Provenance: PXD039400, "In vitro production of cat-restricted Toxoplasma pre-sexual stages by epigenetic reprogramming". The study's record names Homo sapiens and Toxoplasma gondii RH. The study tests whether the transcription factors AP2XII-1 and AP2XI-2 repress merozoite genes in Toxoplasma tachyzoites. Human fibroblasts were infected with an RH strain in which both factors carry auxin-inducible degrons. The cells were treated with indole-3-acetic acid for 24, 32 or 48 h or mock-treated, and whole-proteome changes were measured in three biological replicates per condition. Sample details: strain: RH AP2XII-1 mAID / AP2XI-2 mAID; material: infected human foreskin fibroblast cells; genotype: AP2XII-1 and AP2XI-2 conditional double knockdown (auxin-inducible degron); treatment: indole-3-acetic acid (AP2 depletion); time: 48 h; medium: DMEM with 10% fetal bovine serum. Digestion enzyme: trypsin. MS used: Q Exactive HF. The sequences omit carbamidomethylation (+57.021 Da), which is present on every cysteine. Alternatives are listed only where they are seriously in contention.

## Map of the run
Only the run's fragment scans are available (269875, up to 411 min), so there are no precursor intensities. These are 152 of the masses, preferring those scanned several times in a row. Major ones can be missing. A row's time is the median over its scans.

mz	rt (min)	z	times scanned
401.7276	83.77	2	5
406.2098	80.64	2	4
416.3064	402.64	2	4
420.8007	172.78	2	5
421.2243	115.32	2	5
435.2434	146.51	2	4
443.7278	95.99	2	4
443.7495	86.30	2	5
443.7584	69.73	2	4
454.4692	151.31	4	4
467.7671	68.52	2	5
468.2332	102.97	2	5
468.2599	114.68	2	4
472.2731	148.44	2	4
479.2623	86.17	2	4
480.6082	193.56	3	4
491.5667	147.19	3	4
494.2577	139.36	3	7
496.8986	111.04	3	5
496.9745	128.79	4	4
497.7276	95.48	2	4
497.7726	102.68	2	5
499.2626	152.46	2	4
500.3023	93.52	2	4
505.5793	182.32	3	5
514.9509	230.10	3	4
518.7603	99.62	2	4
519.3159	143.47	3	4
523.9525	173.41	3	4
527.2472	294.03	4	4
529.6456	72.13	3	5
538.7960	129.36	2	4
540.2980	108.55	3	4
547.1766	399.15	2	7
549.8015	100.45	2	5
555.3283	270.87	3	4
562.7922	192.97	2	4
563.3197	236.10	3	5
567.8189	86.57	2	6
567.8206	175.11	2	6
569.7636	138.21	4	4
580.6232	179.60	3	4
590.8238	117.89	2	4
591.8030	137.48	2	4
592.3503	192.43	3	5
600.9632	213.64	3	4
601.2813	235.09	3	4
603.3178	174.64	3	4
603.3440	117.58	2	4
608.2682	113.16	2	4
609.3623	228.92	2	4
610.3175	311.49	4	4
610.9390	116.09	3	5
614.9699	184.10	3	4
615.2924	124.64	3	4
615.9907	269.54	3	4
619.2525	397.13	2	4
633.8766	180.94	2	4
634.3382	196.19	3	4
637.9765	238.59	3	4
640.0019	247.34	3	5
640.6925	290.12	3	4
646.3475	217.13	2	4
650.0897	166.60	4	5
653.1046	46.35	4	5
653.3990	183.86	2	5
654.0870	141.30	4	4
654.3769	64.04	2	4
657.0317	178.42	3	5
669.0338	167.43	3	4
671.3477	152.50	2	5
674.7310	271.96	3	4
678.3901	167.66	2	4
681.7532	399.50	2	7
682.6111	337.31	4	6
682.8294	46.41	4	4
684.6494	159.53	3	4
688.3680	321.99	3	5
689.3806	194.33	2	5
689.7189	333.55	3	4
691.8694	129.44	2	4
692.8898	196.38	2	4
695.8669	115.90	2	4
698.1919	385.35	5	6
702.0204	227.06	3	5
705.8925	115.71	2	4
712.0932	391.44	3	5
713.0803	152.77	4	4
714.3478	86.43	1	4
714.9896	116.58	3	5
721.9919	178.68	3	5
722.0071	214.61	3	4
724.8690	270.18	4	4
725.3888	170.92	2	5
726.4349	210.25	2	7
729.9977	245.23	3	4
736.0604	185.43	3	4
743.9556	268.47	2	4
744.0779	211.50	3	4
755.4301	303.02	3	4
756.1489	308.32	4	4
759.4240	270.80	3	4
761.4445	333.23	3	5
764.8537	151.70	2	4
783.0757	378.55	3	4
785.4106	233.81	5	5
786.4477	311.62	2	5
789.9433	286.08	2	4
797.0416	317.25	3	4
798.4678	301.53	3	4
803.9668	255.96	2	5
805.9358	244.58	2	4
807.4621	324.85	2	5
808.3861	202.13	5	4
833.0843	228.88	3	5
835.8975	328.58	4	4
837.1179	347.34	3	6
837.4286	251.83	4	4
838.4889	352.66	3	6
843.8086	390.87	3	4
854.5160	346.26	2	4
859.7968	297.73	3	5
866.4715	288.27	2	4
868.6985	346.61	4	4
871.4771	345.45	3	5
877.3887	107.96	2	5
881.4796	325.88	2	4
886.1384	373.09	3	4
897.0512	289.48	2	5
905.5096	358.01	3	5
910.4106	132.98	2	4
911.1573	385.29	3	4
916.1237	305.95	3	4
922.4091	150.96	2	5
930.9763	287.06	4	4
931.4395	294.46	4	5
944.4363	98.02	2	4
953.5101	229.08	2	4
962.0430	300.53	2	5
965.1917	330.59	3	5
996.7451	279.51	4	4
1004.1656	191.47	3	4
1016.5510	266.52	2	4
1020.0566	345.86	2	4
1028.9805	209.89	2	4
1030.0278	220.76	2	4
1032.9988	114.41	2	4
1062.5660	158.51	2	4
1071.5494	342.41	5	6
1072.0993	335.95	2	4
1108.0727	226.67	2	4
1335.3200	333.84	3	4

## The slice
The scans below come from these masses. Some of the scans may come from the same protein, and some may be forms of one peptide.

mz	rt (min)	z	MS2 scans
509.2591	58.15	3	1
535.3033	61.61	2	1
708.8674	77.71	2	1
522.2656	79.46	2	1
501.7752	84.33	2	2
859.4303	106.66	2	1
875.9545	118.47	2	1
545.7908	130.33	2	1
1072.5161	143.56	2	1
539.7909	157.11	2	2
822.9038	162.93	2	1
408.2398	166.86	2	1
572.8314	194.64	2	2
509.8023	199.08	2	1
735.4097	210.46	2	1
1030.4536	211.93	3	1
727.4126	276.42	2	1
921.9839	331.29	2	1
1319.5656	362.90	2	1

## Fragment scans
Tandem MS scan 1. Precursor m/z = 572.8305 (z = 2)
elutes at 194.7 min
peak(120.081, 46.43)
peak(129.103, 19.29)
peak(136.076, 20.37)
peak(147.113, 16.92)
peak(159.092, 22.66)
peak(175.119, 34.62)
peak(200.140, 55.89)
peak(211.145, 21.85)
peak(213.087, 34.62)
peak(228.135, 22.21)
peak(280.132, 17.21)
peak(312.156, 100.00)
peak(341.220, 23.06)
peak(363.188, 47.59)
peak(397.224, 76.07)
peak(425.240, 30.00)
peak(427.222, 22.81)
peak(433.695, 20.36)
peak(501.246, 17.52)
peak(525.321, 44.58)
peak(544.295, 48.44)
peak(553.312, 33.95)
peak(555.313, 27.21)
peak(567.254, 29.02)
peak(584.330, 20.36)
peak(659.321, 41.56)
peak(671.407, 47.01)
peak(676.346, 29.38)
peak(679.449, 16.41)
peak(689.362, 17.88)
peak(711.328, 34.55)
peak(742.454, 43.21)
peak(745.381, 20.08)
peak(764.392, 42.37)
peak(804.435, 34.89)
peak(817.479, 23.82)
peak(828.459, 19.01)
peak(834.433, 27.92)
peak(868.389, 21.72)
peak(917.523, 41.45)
Marked peaks: {"280.132": "y(2) +FN", "676.346": "y(5) +PIW", "804.435": "y(6) +K", "917.523": "y(7) +I", "228.135": "b(2) +NL", "341.220": "b(3) +I", "679.449": "b(6) +KPI", "659.321": "y(5)-NH3", "200.140": "a(2)", "397.224": "internal PIW", "525.321": "internal KPIW", "544.295": "internal PIWF", "120.081": "immonium F", "159.092": "immonium W"}
ID: NLIKPIWFN, probability 0.99
Protein: RNA helicase (BN1205_054780, V4Z364, Toxoplasma gondii)

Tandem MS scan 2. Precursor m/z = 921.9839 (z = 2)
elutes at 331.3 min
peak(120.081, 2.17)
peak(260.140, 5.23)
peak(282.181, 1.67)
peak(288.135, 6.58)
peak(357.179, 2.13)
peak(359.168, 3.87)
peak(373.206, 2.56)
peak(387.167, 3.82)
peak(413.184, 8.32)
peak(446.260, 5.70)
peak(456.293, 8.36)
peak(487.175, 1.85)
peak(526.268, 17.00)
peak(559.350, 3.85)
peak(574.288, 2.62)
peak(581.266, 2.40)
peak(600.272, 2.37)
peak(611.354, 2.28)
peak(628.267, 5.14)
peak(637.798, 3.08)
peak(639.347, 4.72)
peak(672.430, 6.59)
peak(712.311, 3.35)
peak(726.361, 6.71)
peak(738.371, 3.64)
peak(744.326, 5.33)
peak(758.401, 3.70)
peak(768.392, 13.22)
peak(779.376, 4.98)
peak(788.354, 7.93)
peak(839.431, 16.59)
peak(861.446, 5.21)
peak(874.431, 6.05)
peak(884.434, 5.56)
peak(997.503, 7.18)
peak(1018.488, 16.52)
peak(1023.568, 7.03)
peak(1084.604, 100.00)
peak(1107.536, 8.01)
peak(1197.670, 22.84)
Marked peaks: {"446.260": "y(4)", "559.350": "y(5) +I", "672.430": "y(6) +L", "1084.604": "y(9) +PWE", "1197.670": "y(10) +L", "288.135": "b(2) +TW", "359.168": "b(3) +A", "628.267": "b(6)-H2O", "260.140": "a(2)", "282.181": "internal ALP", "387.167": "internal WAE", "413.184": "internal PWE", "526.268": "internal LPWE", "639.347": "internal PWELI", "768.392": "internal PWELIE"}
ID: TWAESALPWELIEAVK, probability 0.90
Protein: RNA helicase (BN1205_054780, V4Z364, Toxoplasma gondii)

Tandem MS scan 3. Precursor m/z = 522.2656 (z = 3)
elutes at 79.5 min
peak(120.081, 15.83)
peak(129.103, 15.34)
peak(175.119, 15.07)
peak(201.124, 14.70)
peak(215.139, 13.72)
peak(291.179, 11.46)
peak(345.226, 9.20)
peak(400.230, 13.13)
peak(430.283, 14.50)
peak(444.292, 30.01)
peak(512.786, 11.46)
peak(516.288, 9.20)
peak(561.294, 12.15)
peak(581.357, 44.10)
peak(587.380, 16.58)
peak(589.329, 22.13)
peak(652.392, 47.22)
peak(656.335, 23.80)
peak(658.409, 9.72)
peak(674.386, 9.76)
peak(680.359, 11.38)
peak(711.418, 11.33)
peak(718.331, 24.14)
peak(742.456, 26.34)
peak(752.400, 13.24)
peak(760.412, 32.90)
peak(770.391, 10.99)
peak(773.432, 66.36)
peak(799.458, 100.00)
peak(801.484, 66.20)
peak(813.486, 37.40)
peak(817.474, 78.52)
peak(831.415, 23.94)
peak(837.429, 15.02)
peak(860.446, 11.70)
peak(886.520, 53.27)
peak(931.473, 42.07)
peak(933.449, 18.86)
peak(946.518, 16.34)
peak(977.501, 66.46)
Marked peaks: {"175.119": "y(1) +R", "561.294": "y(4) +EKE", "674.386": "y(5) +I", "931.473": "y(7) +QE", "120.081": "immonium F"}
ID: NFLMQQEIEKER, probability 0.90
Protein: RNA helicase (BN1205_054780, V4Z364, Toxoplasma gondii)

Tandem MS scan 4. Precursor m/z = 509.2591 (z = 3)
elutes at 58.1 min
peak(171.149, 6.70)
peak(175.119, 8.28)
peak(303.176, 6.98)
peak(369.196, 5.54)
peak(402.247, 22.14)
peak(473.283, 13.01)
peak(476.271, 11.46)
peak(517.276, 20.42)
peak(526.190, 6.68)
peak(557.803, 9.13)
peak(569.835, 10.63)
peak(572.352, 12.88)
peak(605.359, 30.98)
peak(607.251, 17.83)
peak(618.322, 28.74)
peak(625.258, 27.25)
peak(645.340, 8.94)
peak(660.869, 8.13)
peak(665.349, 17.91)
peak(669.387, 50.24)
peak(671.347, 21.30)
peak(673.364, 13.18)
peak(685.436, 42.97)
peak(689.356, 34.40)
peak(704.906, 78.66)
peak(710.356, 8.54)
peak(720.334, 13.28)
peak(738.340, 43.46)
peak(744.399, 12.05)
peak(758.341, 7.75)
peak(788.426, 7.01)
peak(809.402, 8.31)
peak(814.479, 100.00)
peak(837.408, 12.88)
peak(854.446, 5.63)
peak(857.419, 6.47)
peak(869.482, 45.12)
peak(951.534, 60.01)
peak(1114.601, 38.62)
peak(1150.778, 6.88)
Marked peaks: {"175.119": "y(1) +R", "303.176": "y(3) +AG", "402.247": "y(4) +V", "517.276": "y(5) +D", "618.322": "y(6) +T", "689.356": "y(7) +A", "788.426": "y(8) +V", "526.190": "b(5)", "625.258": "b(6) +V", "738.340": "b(7) +L", "837.408": "b(8) +V", "671.347": "y(7)-H2O", "607.251": "b(6)-H2O", "720.334": "b(7)-H2O"}
ID: EGSHDVLVATDVAGR, probability 0.99
Protein: RNA helicase (BN1205_054780, V4Z364, Toxoplasma gondii)
Likely also present: VVSQYHELVVQAR [z=3] - y(4) 473.283, y(5) 572.352, y(6) 685.436, y(7) 814.479, y(8) 951.534, y(9) 1114.601

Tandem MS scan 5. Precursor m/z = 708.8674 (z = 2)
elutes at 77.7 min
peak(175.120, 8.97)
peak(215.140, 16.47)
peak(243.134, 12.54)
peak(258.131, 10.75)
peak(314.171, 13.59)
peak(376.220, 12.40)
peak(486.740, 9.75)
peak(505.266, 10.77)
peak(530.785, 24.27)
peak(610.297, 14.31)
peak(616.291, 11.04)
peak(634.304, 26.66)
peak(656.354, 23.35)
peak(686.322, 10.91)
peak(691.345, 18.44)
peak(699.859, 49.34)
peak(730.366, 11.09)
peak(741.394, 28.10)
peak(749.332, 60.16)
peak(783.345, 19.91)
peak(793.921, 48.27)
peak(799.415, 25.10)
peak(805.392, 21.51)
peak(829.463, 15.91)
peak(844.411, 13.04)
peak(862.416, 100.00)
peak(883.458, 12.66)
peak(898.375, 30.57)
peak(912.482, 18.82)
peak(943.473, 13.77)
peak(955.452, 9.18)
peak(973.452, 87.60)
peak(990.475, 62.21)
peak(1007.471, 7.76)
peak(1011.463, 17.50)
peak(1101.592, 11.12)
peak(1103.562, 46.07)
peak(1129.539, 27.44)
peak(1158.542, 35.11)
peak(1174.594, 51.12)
Marked peaks: {"376.220": "y(3) +TQK", "505.266": "y(4) +E", "634.304": "y(5) +E", "749.332": "y(6) +D", "862.416": "y(7) +I", "990.475": "y(8) +Q", "1103.562": "y(9) +L", "1174.594": "y(10) +A", "243.134": "b(2) +EL", "314.171": "b(3) +A", "616.291": "y(5)-H2O", "844.411": "y(7)-H2O", "973.452": "y(8)-NH3", "486.740": "y(8)-H2O 2+", "215.140": "a(2)", "699.859": "precursor-H2O 2+"}
ID: ELALQIDEETQK, probability 0.99
Protein: RNA helicase (BN1205_054780, V4Z364, Toxoplasma gondii)

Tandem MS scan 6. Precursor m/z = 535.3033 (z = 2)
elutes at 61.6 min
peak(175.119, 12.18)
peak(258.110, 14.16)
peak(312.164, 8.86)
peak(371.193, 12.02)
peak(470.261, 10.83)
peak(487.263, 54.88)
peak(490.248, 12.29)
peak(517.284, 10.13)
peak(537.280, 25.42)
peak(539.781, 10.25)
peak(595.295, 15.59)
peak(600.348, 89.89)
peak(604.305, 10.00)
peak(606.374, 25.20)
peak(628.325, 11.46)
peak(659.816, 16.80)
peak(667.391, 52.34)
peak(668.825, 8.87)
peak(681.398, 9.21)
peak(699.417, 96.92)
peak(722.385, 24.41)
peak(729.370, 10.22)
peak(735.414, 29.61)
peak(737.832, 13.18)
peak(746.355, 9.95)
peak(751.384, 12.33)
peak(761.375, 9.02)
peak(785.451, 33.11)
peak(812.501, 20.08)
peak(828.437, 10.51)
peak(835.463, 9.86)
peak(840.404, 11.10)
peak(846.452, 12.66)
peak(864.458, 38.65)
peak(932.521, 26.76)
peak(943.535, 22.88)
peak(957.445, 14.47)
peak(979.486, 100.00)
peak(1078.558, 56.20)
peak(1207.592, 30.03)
Marked peaks: {"175.119": "y(1) +R", "487.263": "y(5)", "600.348": "y(6) +I", "699.417": "y(7) +V", "812.501": "y(8) +I", "258.110": "b(3) +GAE", "371.193": "b(4) +I", "470.261": "b(5) +V", "312.164": "y(3)-NH3"}
ID: GAEIVIGTPGR, probability 0.99
Protein: RNA helicase (BN1205_054780, V4Z364, Toxoplasma gondii)

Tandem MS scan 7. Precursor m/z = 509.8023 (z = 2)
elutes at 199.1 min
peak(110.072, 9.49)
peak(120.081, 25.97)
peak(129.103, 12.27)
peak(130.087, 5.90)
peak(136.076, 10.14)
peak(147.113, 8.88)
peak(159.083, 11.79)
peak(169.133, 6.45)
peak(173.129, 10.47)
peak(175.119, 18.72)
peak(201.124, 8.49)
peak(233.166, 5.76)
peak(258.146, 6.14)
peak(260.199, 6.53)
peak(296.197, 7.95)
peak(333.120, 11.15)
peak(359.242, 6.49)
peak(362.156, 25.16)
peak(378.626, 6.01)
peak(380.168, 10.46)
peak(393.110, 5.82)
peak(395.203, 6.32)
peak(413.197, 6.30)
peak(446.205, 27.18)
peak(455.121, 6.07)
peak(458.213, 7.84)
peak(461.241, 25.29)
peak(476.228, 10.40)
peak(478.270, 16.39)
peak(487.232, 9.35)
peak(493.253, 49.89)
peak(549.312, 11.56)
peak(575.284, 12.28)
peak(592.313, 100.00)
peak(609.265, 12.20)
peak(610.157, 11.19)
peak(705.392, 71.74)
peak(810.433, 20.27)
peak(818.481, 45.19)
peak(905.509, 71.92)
Marked peaks: {"147.113": "y(1) +K", "260.199": "y(2) +L", "478.270": "y(3) +W(diox)", "592.313": "y(4) +N", "705.392": "y(5) +I", "818.481": "y(6) +L", "905.509": "y(7) +S", "201.124": "b(2) +LS", "129.103": "y(1)-H2O", "130.087": "y(1)-NH3", "461.241": "y(3)-NH3", "575.284": "y(4)-NH3", "296.197": "b(3)-H2O", "173.129": "a(2)", "333.120": "internal NW(diox)", "446.205": "internal INW(diox)"}
ID: LSLINW(diox)LK, probability 0.90
Protein: Dumpy-19 protein homologue (BN1205_079670, B9QPM1, Toxoplasma gondii)

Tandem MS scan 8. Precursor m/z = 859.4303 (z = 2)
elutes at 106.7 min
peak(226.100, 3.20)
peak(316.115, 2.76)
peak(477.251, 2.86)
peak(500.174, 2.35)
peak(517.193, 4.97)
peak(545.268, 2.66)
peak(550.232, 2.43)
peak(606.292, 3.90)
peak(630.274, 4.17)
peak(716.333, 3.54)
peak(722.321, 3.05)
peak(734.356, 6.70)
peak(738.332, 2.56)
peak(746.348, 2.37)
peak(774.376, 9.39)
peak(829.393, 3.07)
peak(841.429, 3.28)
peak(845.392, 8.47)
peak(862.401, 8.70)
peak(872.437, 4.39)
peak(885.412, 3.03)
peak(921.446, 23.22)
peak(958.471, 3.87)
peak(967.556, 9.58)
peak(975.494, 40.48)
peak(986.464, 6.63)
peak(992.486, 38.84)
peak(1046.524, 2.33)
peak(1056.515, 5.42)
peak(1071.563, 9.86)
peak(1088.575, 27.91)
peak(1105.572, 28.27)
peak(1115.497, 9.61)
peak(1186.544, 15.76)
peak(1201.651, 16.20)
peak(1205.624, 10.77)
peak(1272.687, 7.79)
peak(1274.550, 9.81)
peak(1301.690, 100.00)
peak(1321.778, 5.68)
Marked peaks: {"477.251": "y(4)", "606.292": "y(5) +E", "734.356": "y(6) +Q", "862.401": "y(7) +Q", "975.494": "y(8) +L", "1088.575": "y(9) +I", "1201.651": "y(10) +L", "1272.687": "y(11) +A", "517.193": "b(5)", "630.274": "b(6) +L", "716.333": "y(6)-H2O", "845.392": "y(7)-NH3", "958.471": "y(8)-NH3", "1071.563": "y(9)-NH3", "316.115": "internal DEA"}
ID: SNDEALILQQEMQAK, probability 0.99
Protein: RNA helicase (BN1205_054780, V4Z364, Toxoplasma gondii)
Likely also present: VANEPVLAFTQGSPER [z=2] - y(5) 545.268, y(7) 774.376, y(8) 921.446, y(9) 992.486, y(10) 1105.572, y(12) 1301.690

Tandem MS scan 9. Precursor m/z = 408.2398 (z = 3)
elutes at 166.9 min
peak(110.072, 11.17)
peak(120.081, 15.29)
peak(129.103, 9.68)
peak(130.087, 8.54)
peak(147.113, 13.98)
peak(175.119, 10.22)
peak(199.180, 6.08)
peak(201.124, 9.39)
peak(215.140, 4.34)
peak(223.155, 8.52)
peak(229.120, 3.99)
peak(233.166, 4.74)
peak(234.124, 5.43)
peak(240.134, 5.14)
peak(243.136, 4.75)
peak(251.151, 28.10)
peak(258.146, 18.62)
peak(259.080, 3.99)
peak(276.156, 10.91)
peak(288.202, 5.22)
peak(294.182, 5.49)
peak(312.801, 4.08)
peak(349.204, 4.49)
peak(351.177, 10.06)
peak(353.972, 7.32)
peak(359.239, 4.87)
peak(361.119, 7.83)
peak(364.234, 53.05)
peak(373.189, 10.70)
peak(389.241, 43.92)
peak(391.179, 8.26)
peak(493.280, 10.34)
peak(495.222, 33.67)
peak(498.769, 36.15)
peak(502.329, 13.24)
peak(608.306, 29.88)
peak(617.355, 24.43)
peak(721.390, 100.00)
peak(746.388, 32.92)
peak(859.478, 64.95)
Marked peaks: {"147.113": "y(1) +K", "276.156": "y(2) +E", "389.241": "y(3) +L", "502.329": "y(4) +I", "617.355": "y(5) +D", "746.388": "y(6) +E", "859.478": "y(7) +L", "498.769": "y(8) 2+ +H", "364.234": "b(3) +LLH", "721.390": "b(6) +LED", "129.103": "y(1)-H2O", "130.087": "y(1)-NH3", "258.146": "y(2)-H2O", "199.180": "a(2)", "201.124": "internal DI-CO", "215.140": "internal LE-CO", "223.155": "internal LH-CO", "229.120": "internal DI", "243.136": "internal LE", "251.151": "internal LH", "493.280": "internal LHLE", "495.222": "internal HLED", "110.072": "immonium H"}
ID: LLHLEDILEK, probability 0.99
Protein: Dumpy-19 protein homologue (BN1205_079670, B9QPM1, Toxoplasma gondii)

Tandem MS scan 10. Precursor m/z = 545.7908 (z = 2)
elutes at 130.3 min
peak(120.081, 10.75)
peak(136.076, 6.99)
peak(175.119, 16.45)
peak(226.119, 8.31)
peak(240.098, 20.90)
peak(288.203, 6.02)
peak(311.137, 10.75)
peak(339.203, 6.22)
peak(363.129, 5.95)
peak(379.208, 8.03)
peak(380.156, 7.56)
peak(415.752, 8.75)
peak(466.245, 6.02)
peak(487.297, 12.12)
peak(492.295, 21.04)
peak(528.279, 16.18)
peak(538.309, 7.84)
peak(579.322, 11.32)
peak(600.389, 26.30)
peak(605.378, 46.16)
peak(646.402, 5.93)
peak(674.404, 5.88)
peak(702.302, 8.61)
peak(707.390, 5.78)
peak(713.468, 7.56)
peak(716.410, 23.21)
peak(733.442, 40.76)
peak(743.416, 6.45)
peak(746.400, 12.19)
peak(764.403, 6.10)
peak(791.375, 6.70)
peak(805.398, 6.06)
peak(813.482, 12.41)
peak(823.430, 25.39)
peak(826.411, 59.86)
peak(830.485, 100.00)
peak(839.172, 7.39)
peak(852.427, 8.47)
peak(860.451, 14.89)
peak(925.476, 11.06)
Marked peaks: {"175.119": "y(1) +R", "379.208": "y(3) +FG", "492.295": "y(4) +L", "605.378": "y(5) +L", "733.442": "y(6) +Q", "830.485": "y(7) +P", "415.752": "y(7) 2+", "716.410": "y(6)-NH3", "226.119": "internal PQ", "339.203": "internal PQL", "120.081": "immonium F"}
ID: MEPQLLFGR, probability 0.99
Protein: RNA helicase (BN1205_054780, V4Z364, Toxoplasma gondii)

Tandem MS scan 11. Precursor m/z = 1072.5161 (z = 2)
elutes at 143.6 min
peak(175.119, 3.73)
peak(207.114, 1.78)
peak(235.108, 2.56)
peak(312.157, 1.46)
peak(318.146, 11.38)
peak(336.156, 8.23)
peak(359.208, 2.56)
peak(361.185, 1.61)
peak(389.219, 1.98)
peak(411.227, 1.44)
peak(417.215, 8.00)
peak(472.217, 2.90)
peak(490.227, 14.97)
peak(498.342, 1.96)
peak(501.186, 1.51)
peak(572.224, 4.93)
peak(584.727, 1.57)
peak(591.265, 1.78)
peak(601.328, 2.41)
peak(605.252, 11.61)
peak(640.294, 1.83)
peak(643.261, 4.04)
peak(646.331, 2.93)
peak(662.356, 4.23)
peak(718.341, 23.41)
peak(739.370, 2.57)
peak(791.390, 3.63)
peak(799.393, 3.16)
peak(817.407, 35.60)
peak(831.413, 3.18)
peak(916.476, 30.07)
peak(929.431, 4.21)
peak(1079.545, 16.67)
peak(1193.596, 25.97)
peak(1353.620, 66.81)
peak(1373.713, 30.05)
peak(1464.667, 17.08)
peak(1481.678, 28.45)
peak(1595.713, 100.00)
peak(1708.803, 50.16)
Marked peaks: {"175.119": "y(1) +R", "361.185": "y(3) +AD", "490.227": "y(4) +E", "605.252": "y(5) +D", "718.341": "y(6) +L", "817.407": "y(7) +V", "916.476": "y(8) +V", "1079.545": "y(9) +Y", "1193.596": "y(10) +N", "1353.620": "y(11) +C", "1481.678": "y(12) +Q", "1595.713": "y(13) +N", "1708.803": "y(14) +L", "235.108": "b(2) +AY", "336.156": "b(3) +T", "662.356": "b(6) +VLN", "472.217": "y(4)-H2O", "799.393": "y(7)-H2O", "1464.667": "y(12)-NH3", "318.146": "b(3)-H2O", "417.215": "b(4)-H2O", "207.114": "a(2)"}
ID: AYTVLNQCNYVVLDEADR at M+1, probability 0.99
Protein: RNA helicase (BN1205_054780, V4Z364, Toxoplasma gondii)

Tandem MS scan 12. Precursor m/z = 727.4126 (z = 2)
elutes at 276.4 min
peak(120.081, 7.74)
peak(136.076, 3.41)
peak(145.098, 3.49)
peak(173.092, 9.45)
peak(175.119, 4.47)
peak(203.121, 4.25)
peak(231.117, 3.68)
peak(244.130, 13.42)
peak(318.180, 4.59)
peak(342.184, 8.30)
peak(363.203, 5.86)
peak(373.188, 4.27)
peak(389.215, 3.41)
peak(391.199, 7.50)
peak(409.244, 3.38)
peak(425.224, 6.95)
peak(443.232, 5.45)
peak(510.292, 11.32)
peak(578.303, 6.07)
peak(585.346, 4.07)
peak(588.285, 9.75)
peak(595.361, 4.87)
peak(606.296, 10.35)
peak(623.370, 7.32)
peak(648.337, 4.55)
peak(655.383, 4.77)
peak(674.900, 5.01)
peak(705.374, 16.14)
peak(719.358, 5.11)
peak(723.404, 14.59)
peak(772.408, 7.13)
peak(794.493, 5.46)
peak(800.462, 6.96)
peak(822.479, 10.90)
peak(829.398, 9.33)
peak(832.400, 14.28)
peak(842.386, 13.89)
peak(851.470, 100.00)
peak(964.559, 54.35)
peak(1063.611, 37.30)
Marked peaks: {"409.244": "y(3) +YVK", "510.292": "y(4) +T", "623.370": "y(5) +L", "851.470": "y(7) +PM", "964.559": "y(8) +L", "1063.611": "y(9) +V", "173.092": "b(2) +TA", "244.130": "b(3) +A", "391.199": "b(4) +F", "373.188": "b(4)-H2O", "585.346": "b(6)-H2O", "145.098": "a(2)", "363.203": "a(4)", "318.180": "internal AFV", "342.184": "internal LPM", "443.232": "internal PMLT", "606.296": "internal PMLTY", "120.081": "immonium F", "136.076": "immonium Y"}
ID: TAAFVLPMLTYVK, probability 0.99
Protein: RNA helicase (BN1205_054780, V4Z364, Toxoplasma gondii)

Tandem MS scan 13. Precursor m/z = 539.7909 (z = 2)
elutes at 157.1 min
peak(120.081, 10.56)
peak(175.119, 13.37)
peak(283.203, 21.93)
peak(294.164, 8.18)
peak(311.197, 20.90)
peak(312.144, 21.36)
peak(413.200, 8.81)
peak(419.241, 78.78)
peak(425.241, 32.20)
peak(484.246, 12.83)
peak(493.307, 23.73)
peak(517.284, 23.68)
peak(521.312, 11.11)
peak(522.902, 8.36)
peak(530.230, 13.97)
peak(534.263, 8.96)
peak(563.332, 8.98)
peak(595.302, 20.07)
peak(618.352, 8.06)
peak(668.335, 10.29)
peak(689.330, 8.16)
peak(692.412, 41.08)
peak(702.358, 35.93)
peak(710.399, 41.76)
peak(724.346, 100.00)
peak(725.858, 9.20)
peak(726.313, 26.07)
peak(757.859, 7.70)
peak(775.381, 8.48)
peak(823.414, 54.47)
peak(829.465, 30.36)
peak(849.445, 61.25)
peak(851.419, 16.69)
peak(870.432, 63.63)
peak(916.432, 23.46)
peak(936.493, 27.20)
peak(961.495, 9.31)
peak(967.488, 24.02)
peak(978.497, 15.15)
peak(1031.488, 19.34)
Marked peaks: {"175.119": "y(1) +R", "595.302": "y(4) +LFC", "724.346": "y(5) +E", "823.414": "y(6) +V", "936.493": "y(7) +L", "120.081": "immonium F"}
ID: AALVELFCR, probability 0.99
Protein: Protein phosphatase 2C domain-containing protein (BN1205_055420, V4YPJ8, Toxoplasma gondii)
Likely also present: LPCFFLQR [z=2] - y(4) 563.332, y(5) 710.399, y(6) 870.432, y(7) 967.488

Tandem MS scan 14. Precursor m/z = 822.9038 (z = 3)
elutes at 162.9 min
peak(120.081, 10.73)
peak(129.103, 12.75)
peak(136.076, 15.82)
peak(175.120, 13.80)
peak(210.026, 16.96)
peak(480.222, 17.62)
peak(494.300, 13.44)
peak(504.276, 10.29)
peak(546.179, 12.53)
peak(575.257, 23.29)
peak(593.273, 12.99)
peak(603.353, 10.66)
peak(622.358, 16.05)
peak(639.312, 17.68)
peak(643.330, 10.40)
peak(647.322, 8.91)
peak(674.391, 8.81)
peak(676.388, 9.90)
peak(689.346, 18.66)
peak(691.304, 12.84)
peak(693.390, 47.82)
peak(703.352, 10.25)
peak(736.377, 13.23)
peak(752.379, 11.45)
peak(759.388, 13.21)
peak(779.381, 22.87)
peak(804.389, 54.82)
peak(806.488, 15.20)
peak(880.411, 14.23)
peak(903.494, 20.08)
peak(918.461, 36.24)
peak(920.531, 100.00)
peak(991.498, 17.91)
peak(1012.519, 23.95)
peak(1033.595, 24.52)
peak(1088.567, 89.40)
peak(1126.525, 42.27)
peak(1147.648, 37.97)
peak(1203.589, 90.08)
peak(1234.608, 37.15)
Marked peaks: none
ID: unassigned

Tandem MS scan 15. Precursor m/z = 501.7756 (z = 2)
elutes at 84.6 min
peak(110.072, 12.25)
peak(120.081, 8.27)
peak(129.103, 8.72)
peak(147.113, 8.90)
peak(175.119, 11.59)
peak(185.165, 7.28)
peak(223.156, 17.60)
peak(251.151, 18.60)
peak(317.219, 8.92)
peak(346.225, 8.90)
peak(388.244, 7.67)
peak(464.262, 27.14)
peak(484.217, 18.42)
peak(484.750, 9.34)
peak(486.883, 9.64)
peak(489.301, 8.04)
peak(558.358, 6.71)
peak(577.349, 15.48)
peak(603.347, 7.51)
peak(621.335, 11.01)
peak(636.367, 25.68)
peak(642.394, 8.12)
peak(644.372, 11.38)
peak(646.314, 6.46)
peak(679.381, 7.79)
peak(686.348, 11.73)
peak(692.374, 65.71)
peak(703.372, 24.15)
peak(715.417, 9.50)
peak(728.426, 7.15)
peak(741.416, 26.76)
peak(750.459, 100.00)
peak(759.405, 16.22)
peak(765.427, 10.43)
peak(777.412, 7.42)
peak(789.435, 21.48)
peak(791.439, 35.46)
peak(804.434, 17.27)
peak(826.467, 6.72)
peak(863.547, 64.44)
Marked peaks: {"175.119": "y(1) +R", "464.262": "y(4) +AFA", "577.349": "y(5) +I", "692.374": "y(6) +D", "791.439": "y(7) +V", "120.081": "immonium F"}
ID: NPVDIAFAR, probability 0.99
Protein: Putative transmembrane protein (BN1205_043600, A0A125YHY0, Toxoplasma gondii)

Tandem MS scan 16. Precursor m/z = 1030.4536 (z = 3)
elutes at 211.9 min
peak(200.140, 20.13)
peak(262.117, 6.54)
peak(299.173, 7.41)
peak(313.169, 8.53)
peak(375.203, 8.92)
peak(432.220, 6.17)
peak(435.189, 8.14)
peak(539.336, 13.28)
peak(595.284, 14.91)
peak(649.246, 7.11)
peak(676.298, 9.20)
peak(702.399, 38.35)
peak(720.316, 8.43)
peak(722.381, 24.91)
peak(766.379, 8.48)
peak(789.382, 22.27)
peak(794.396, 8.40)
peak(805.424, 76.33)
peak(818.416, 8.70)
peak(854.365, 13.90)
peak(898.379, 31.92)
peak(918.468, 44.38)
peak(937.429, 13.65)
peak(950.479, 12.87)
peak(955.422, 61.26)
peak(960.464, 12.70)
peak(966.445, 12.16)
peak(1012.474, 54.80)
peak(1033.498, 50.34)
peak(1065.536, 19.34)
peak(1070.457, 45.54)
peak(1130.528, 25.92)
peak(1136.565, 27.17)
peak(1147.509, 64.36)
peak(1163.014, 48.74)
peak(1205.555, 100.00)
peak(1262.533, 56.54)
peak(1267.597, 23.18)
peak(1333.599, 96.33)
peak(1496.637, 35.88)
Marked peaks: {"432.220": "y(3) +QER", "595.284": "y(4) +Y", "805.424": "y(6) +PL", "1033.498": "y(8) +NN", "1205.555": "y(10) +GD", "955.422": "y(16) 2+", "375.203": "b(3) +NIF", "1130.528": "y(9)-H2O", "200.140": "a(2)"}
ID: NIFNFEWNDAEDTCKGDNNPLYQER, probability 0.90
Protein: RNA helicase (BN1205_054780, V4Z364, Toxoplasma gondii)

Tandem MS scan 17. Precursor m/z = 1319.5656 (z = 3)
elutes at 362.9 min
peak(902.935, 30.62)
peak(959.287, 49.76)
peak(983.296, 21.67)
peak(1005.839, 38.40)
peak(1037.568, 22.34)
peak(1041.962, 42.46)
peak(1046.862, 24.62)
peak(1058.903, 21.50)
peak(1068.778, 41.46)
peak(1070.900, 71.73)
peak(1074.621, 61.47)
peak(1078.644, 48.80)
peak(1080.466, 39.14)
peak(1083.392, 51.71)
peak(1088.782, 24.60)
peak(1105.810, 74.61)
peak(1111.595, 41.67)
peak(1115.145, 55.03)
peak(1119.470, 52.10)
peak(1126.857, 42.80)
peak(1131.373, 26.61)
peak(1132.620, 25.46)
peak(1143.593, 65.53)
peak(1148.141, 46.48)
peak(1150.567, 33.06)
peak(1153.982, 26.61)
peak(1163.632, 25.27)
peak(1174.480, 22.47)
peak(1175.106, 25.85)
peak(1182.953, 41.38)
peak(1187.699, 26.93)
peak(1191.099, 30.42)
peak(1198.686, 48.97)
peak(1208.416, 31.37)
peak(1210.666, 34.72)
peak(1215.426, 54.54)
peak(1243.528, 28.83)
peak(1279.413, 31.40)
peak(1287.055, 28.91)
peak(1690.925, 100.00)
Marked peaks: none
ID: none found

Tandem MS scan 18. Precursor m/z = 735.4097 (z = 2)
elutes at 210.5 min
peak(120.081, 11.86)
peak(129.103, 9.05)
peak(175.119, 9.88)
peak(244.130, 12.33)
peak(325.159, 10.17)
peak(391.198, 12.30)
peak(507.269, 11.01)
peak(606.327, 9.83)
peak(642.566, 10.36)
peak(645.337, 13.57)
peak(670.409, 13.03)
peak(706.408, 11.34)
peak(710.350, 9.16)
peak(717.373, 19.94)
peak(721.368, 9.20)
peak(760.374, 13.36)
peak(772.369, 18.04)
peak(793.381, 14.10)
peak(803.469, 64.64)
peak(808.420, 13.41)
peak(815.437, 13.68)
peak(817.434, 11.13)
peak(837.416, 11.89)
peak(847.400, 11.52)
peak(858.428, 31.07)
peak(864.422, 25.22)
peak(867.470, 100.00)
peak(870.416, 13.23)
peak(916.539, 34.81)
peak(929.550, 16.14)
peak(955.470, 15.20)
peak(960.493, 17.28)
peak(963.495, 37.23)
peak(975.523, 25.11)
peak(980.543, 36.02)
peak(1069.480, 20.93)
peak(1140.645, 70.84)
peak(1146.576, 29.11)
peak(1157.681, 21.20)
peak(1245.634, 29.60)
Relative to scan 12, this peptide measures about 15.99 Da heavier. The peaks in common include that scan's b(3) and b(4). Moved by the same mass: that scan's y(7) to 867.470, y(8) to 980.543.
Marked peaks: {"867.470": "y(7)", "980.543": "y(8) +L", "244.130": "b(3) +TAA", "391.198": "b(4) +F", "129.103": "y(1)-H2O", "803.469": "y(7)-CH4SO", "120.081": "immonium F"}
ID: TAAFVLPM(ox)LTYVK, probability 0.90
Protein: RNA helicase (BN1205_054780, V4Z364, Toxoplasma gondii)

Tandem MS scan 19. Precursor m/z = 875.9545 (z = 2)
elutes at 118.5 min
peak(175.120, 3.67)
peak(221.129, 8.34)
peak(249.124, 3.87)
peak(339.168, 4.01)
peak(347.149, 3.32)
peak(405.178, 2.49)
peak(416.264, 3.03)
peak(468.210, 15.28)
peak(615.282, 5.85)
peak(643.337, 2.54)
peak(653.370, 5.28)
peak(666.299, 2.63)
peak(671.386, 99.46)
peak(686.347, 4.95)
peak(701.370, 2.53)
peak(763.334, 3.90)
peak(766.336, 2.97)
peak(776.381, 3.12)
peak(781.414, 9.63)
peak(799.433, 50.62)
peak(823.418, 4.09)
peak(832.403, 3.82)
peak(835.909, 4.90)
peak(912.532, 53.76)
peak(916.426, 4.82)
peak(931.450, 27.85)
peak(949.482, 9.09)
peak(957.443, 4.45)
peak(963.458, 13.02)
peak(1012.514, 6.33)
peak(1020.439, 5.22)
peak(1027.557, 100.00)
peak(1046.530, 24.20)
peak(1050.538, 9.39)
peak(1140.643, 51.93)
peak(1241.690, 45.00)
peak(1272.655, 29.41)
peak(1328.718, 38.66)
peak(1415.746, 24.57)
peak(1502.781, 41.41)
Marked peaks: {"175.120": "y(1) +R", "416.264": "y(4) +GLA", "671.386": "y(7) +PSA", "912.532": "y(9) +LQ", "1027.557": "y(10) +D", "1140.643": "y(11) +L", "1241.690": "y(12) +T", "1328.718": "y(13) +S", "1415.746": "y(14) +S", "1502.781": "y(15) +S", "249.124": "b(2) +TF", "653.370": "y(7)-H2O", "405.178": "b(4)-H2O", "221.129": "a(2)"}
ID: TFSSSTLDLQPSAGLAR, probability 0.99
Protein: RNA helicase (BN1205_054780, V4Z364, Toxoplasma gondii)

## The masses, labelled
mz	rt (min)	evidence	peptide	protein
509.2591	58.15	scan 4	EGSHDVLVATDVAGR	RNA helicase (V4Z364)
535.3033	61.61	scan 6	GAEIVIGTPGR	RNA helicase (V4Z364)
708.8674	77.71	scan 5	ELALQIDEETQK	RNA helicase (V4Z364)
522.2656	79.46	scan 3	NFLMQQEIEKER	RNA helicase (V4Z364)
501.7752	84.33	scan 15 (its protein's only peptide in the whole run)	NPVDIAFAR	Putative transmembrane protein (A0A125YHY0) (rests on one peptide)
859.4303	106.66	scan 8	SNDEALILQQEMQAK	RNA helicase (V4Z364)
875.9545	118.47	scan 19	TFSSSTLDLQPSAGLAR	RNA helicase (V4Z364)
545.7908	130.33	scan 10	MEPQLLFGR	RNA helicase (V4Z364)
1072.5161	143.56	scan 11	AYTVLNQCNYVVLDEADR at M+1	RNA helicase (V4Z364)
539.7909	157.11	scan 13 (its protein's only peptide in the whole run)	AALVELFCR	Protein phosphatase 2C domain-containing protein (V4YPJ8) (rests on one peptide)
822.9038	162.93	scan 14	no label	-
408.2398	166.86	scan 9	LLHLEDILEK	Dumpy-19 protein homologue (B9QPM1)
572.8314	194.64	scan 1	NLIKPIWFN	RNA helicase (V4Z364)
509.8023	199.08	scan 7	LSLINW(diox)LK	Dumpy-19 protein homologue (B9QPM1)
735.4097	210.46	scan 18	TAAFVLPM(ox)LTYVK	RNA helicase (V4Z364)
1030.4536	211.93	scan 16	NIFNFEWNDAEDTCKGDNNPLYQER	RNA helicase (V4Z364)
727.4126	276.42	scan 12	TAAFVLPMLTYVK	RNA helicase (V4Z364)
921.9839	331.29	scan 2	TWAESALPWELIEAVK	RNA helicase (V4Z364)
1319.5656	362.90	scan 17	no label	-

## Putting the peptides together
- Scans 1, 2, 3, 4, 5, 6, 8, 10, 11, 12, 16, 18 and 19: 12 peptides of RNA helicase (BN1205_054780, V4Z364, Toxoplasma gondii). These scans cover residues 180-196, 476-487, 598-631, 738-753, 788-800, 824-835, 863-873, 881-898, 922-936, 1054-1068 and 1150-1158 of its 1158 residues.
- Scans 7 and 9: 2 peptides of Dumpy-19 protein homologue (BN1205_079670, B9QPM1, Toxoplasma gondii). These scans cover residues 726-733 and 1038-1047 of its 1157 residues.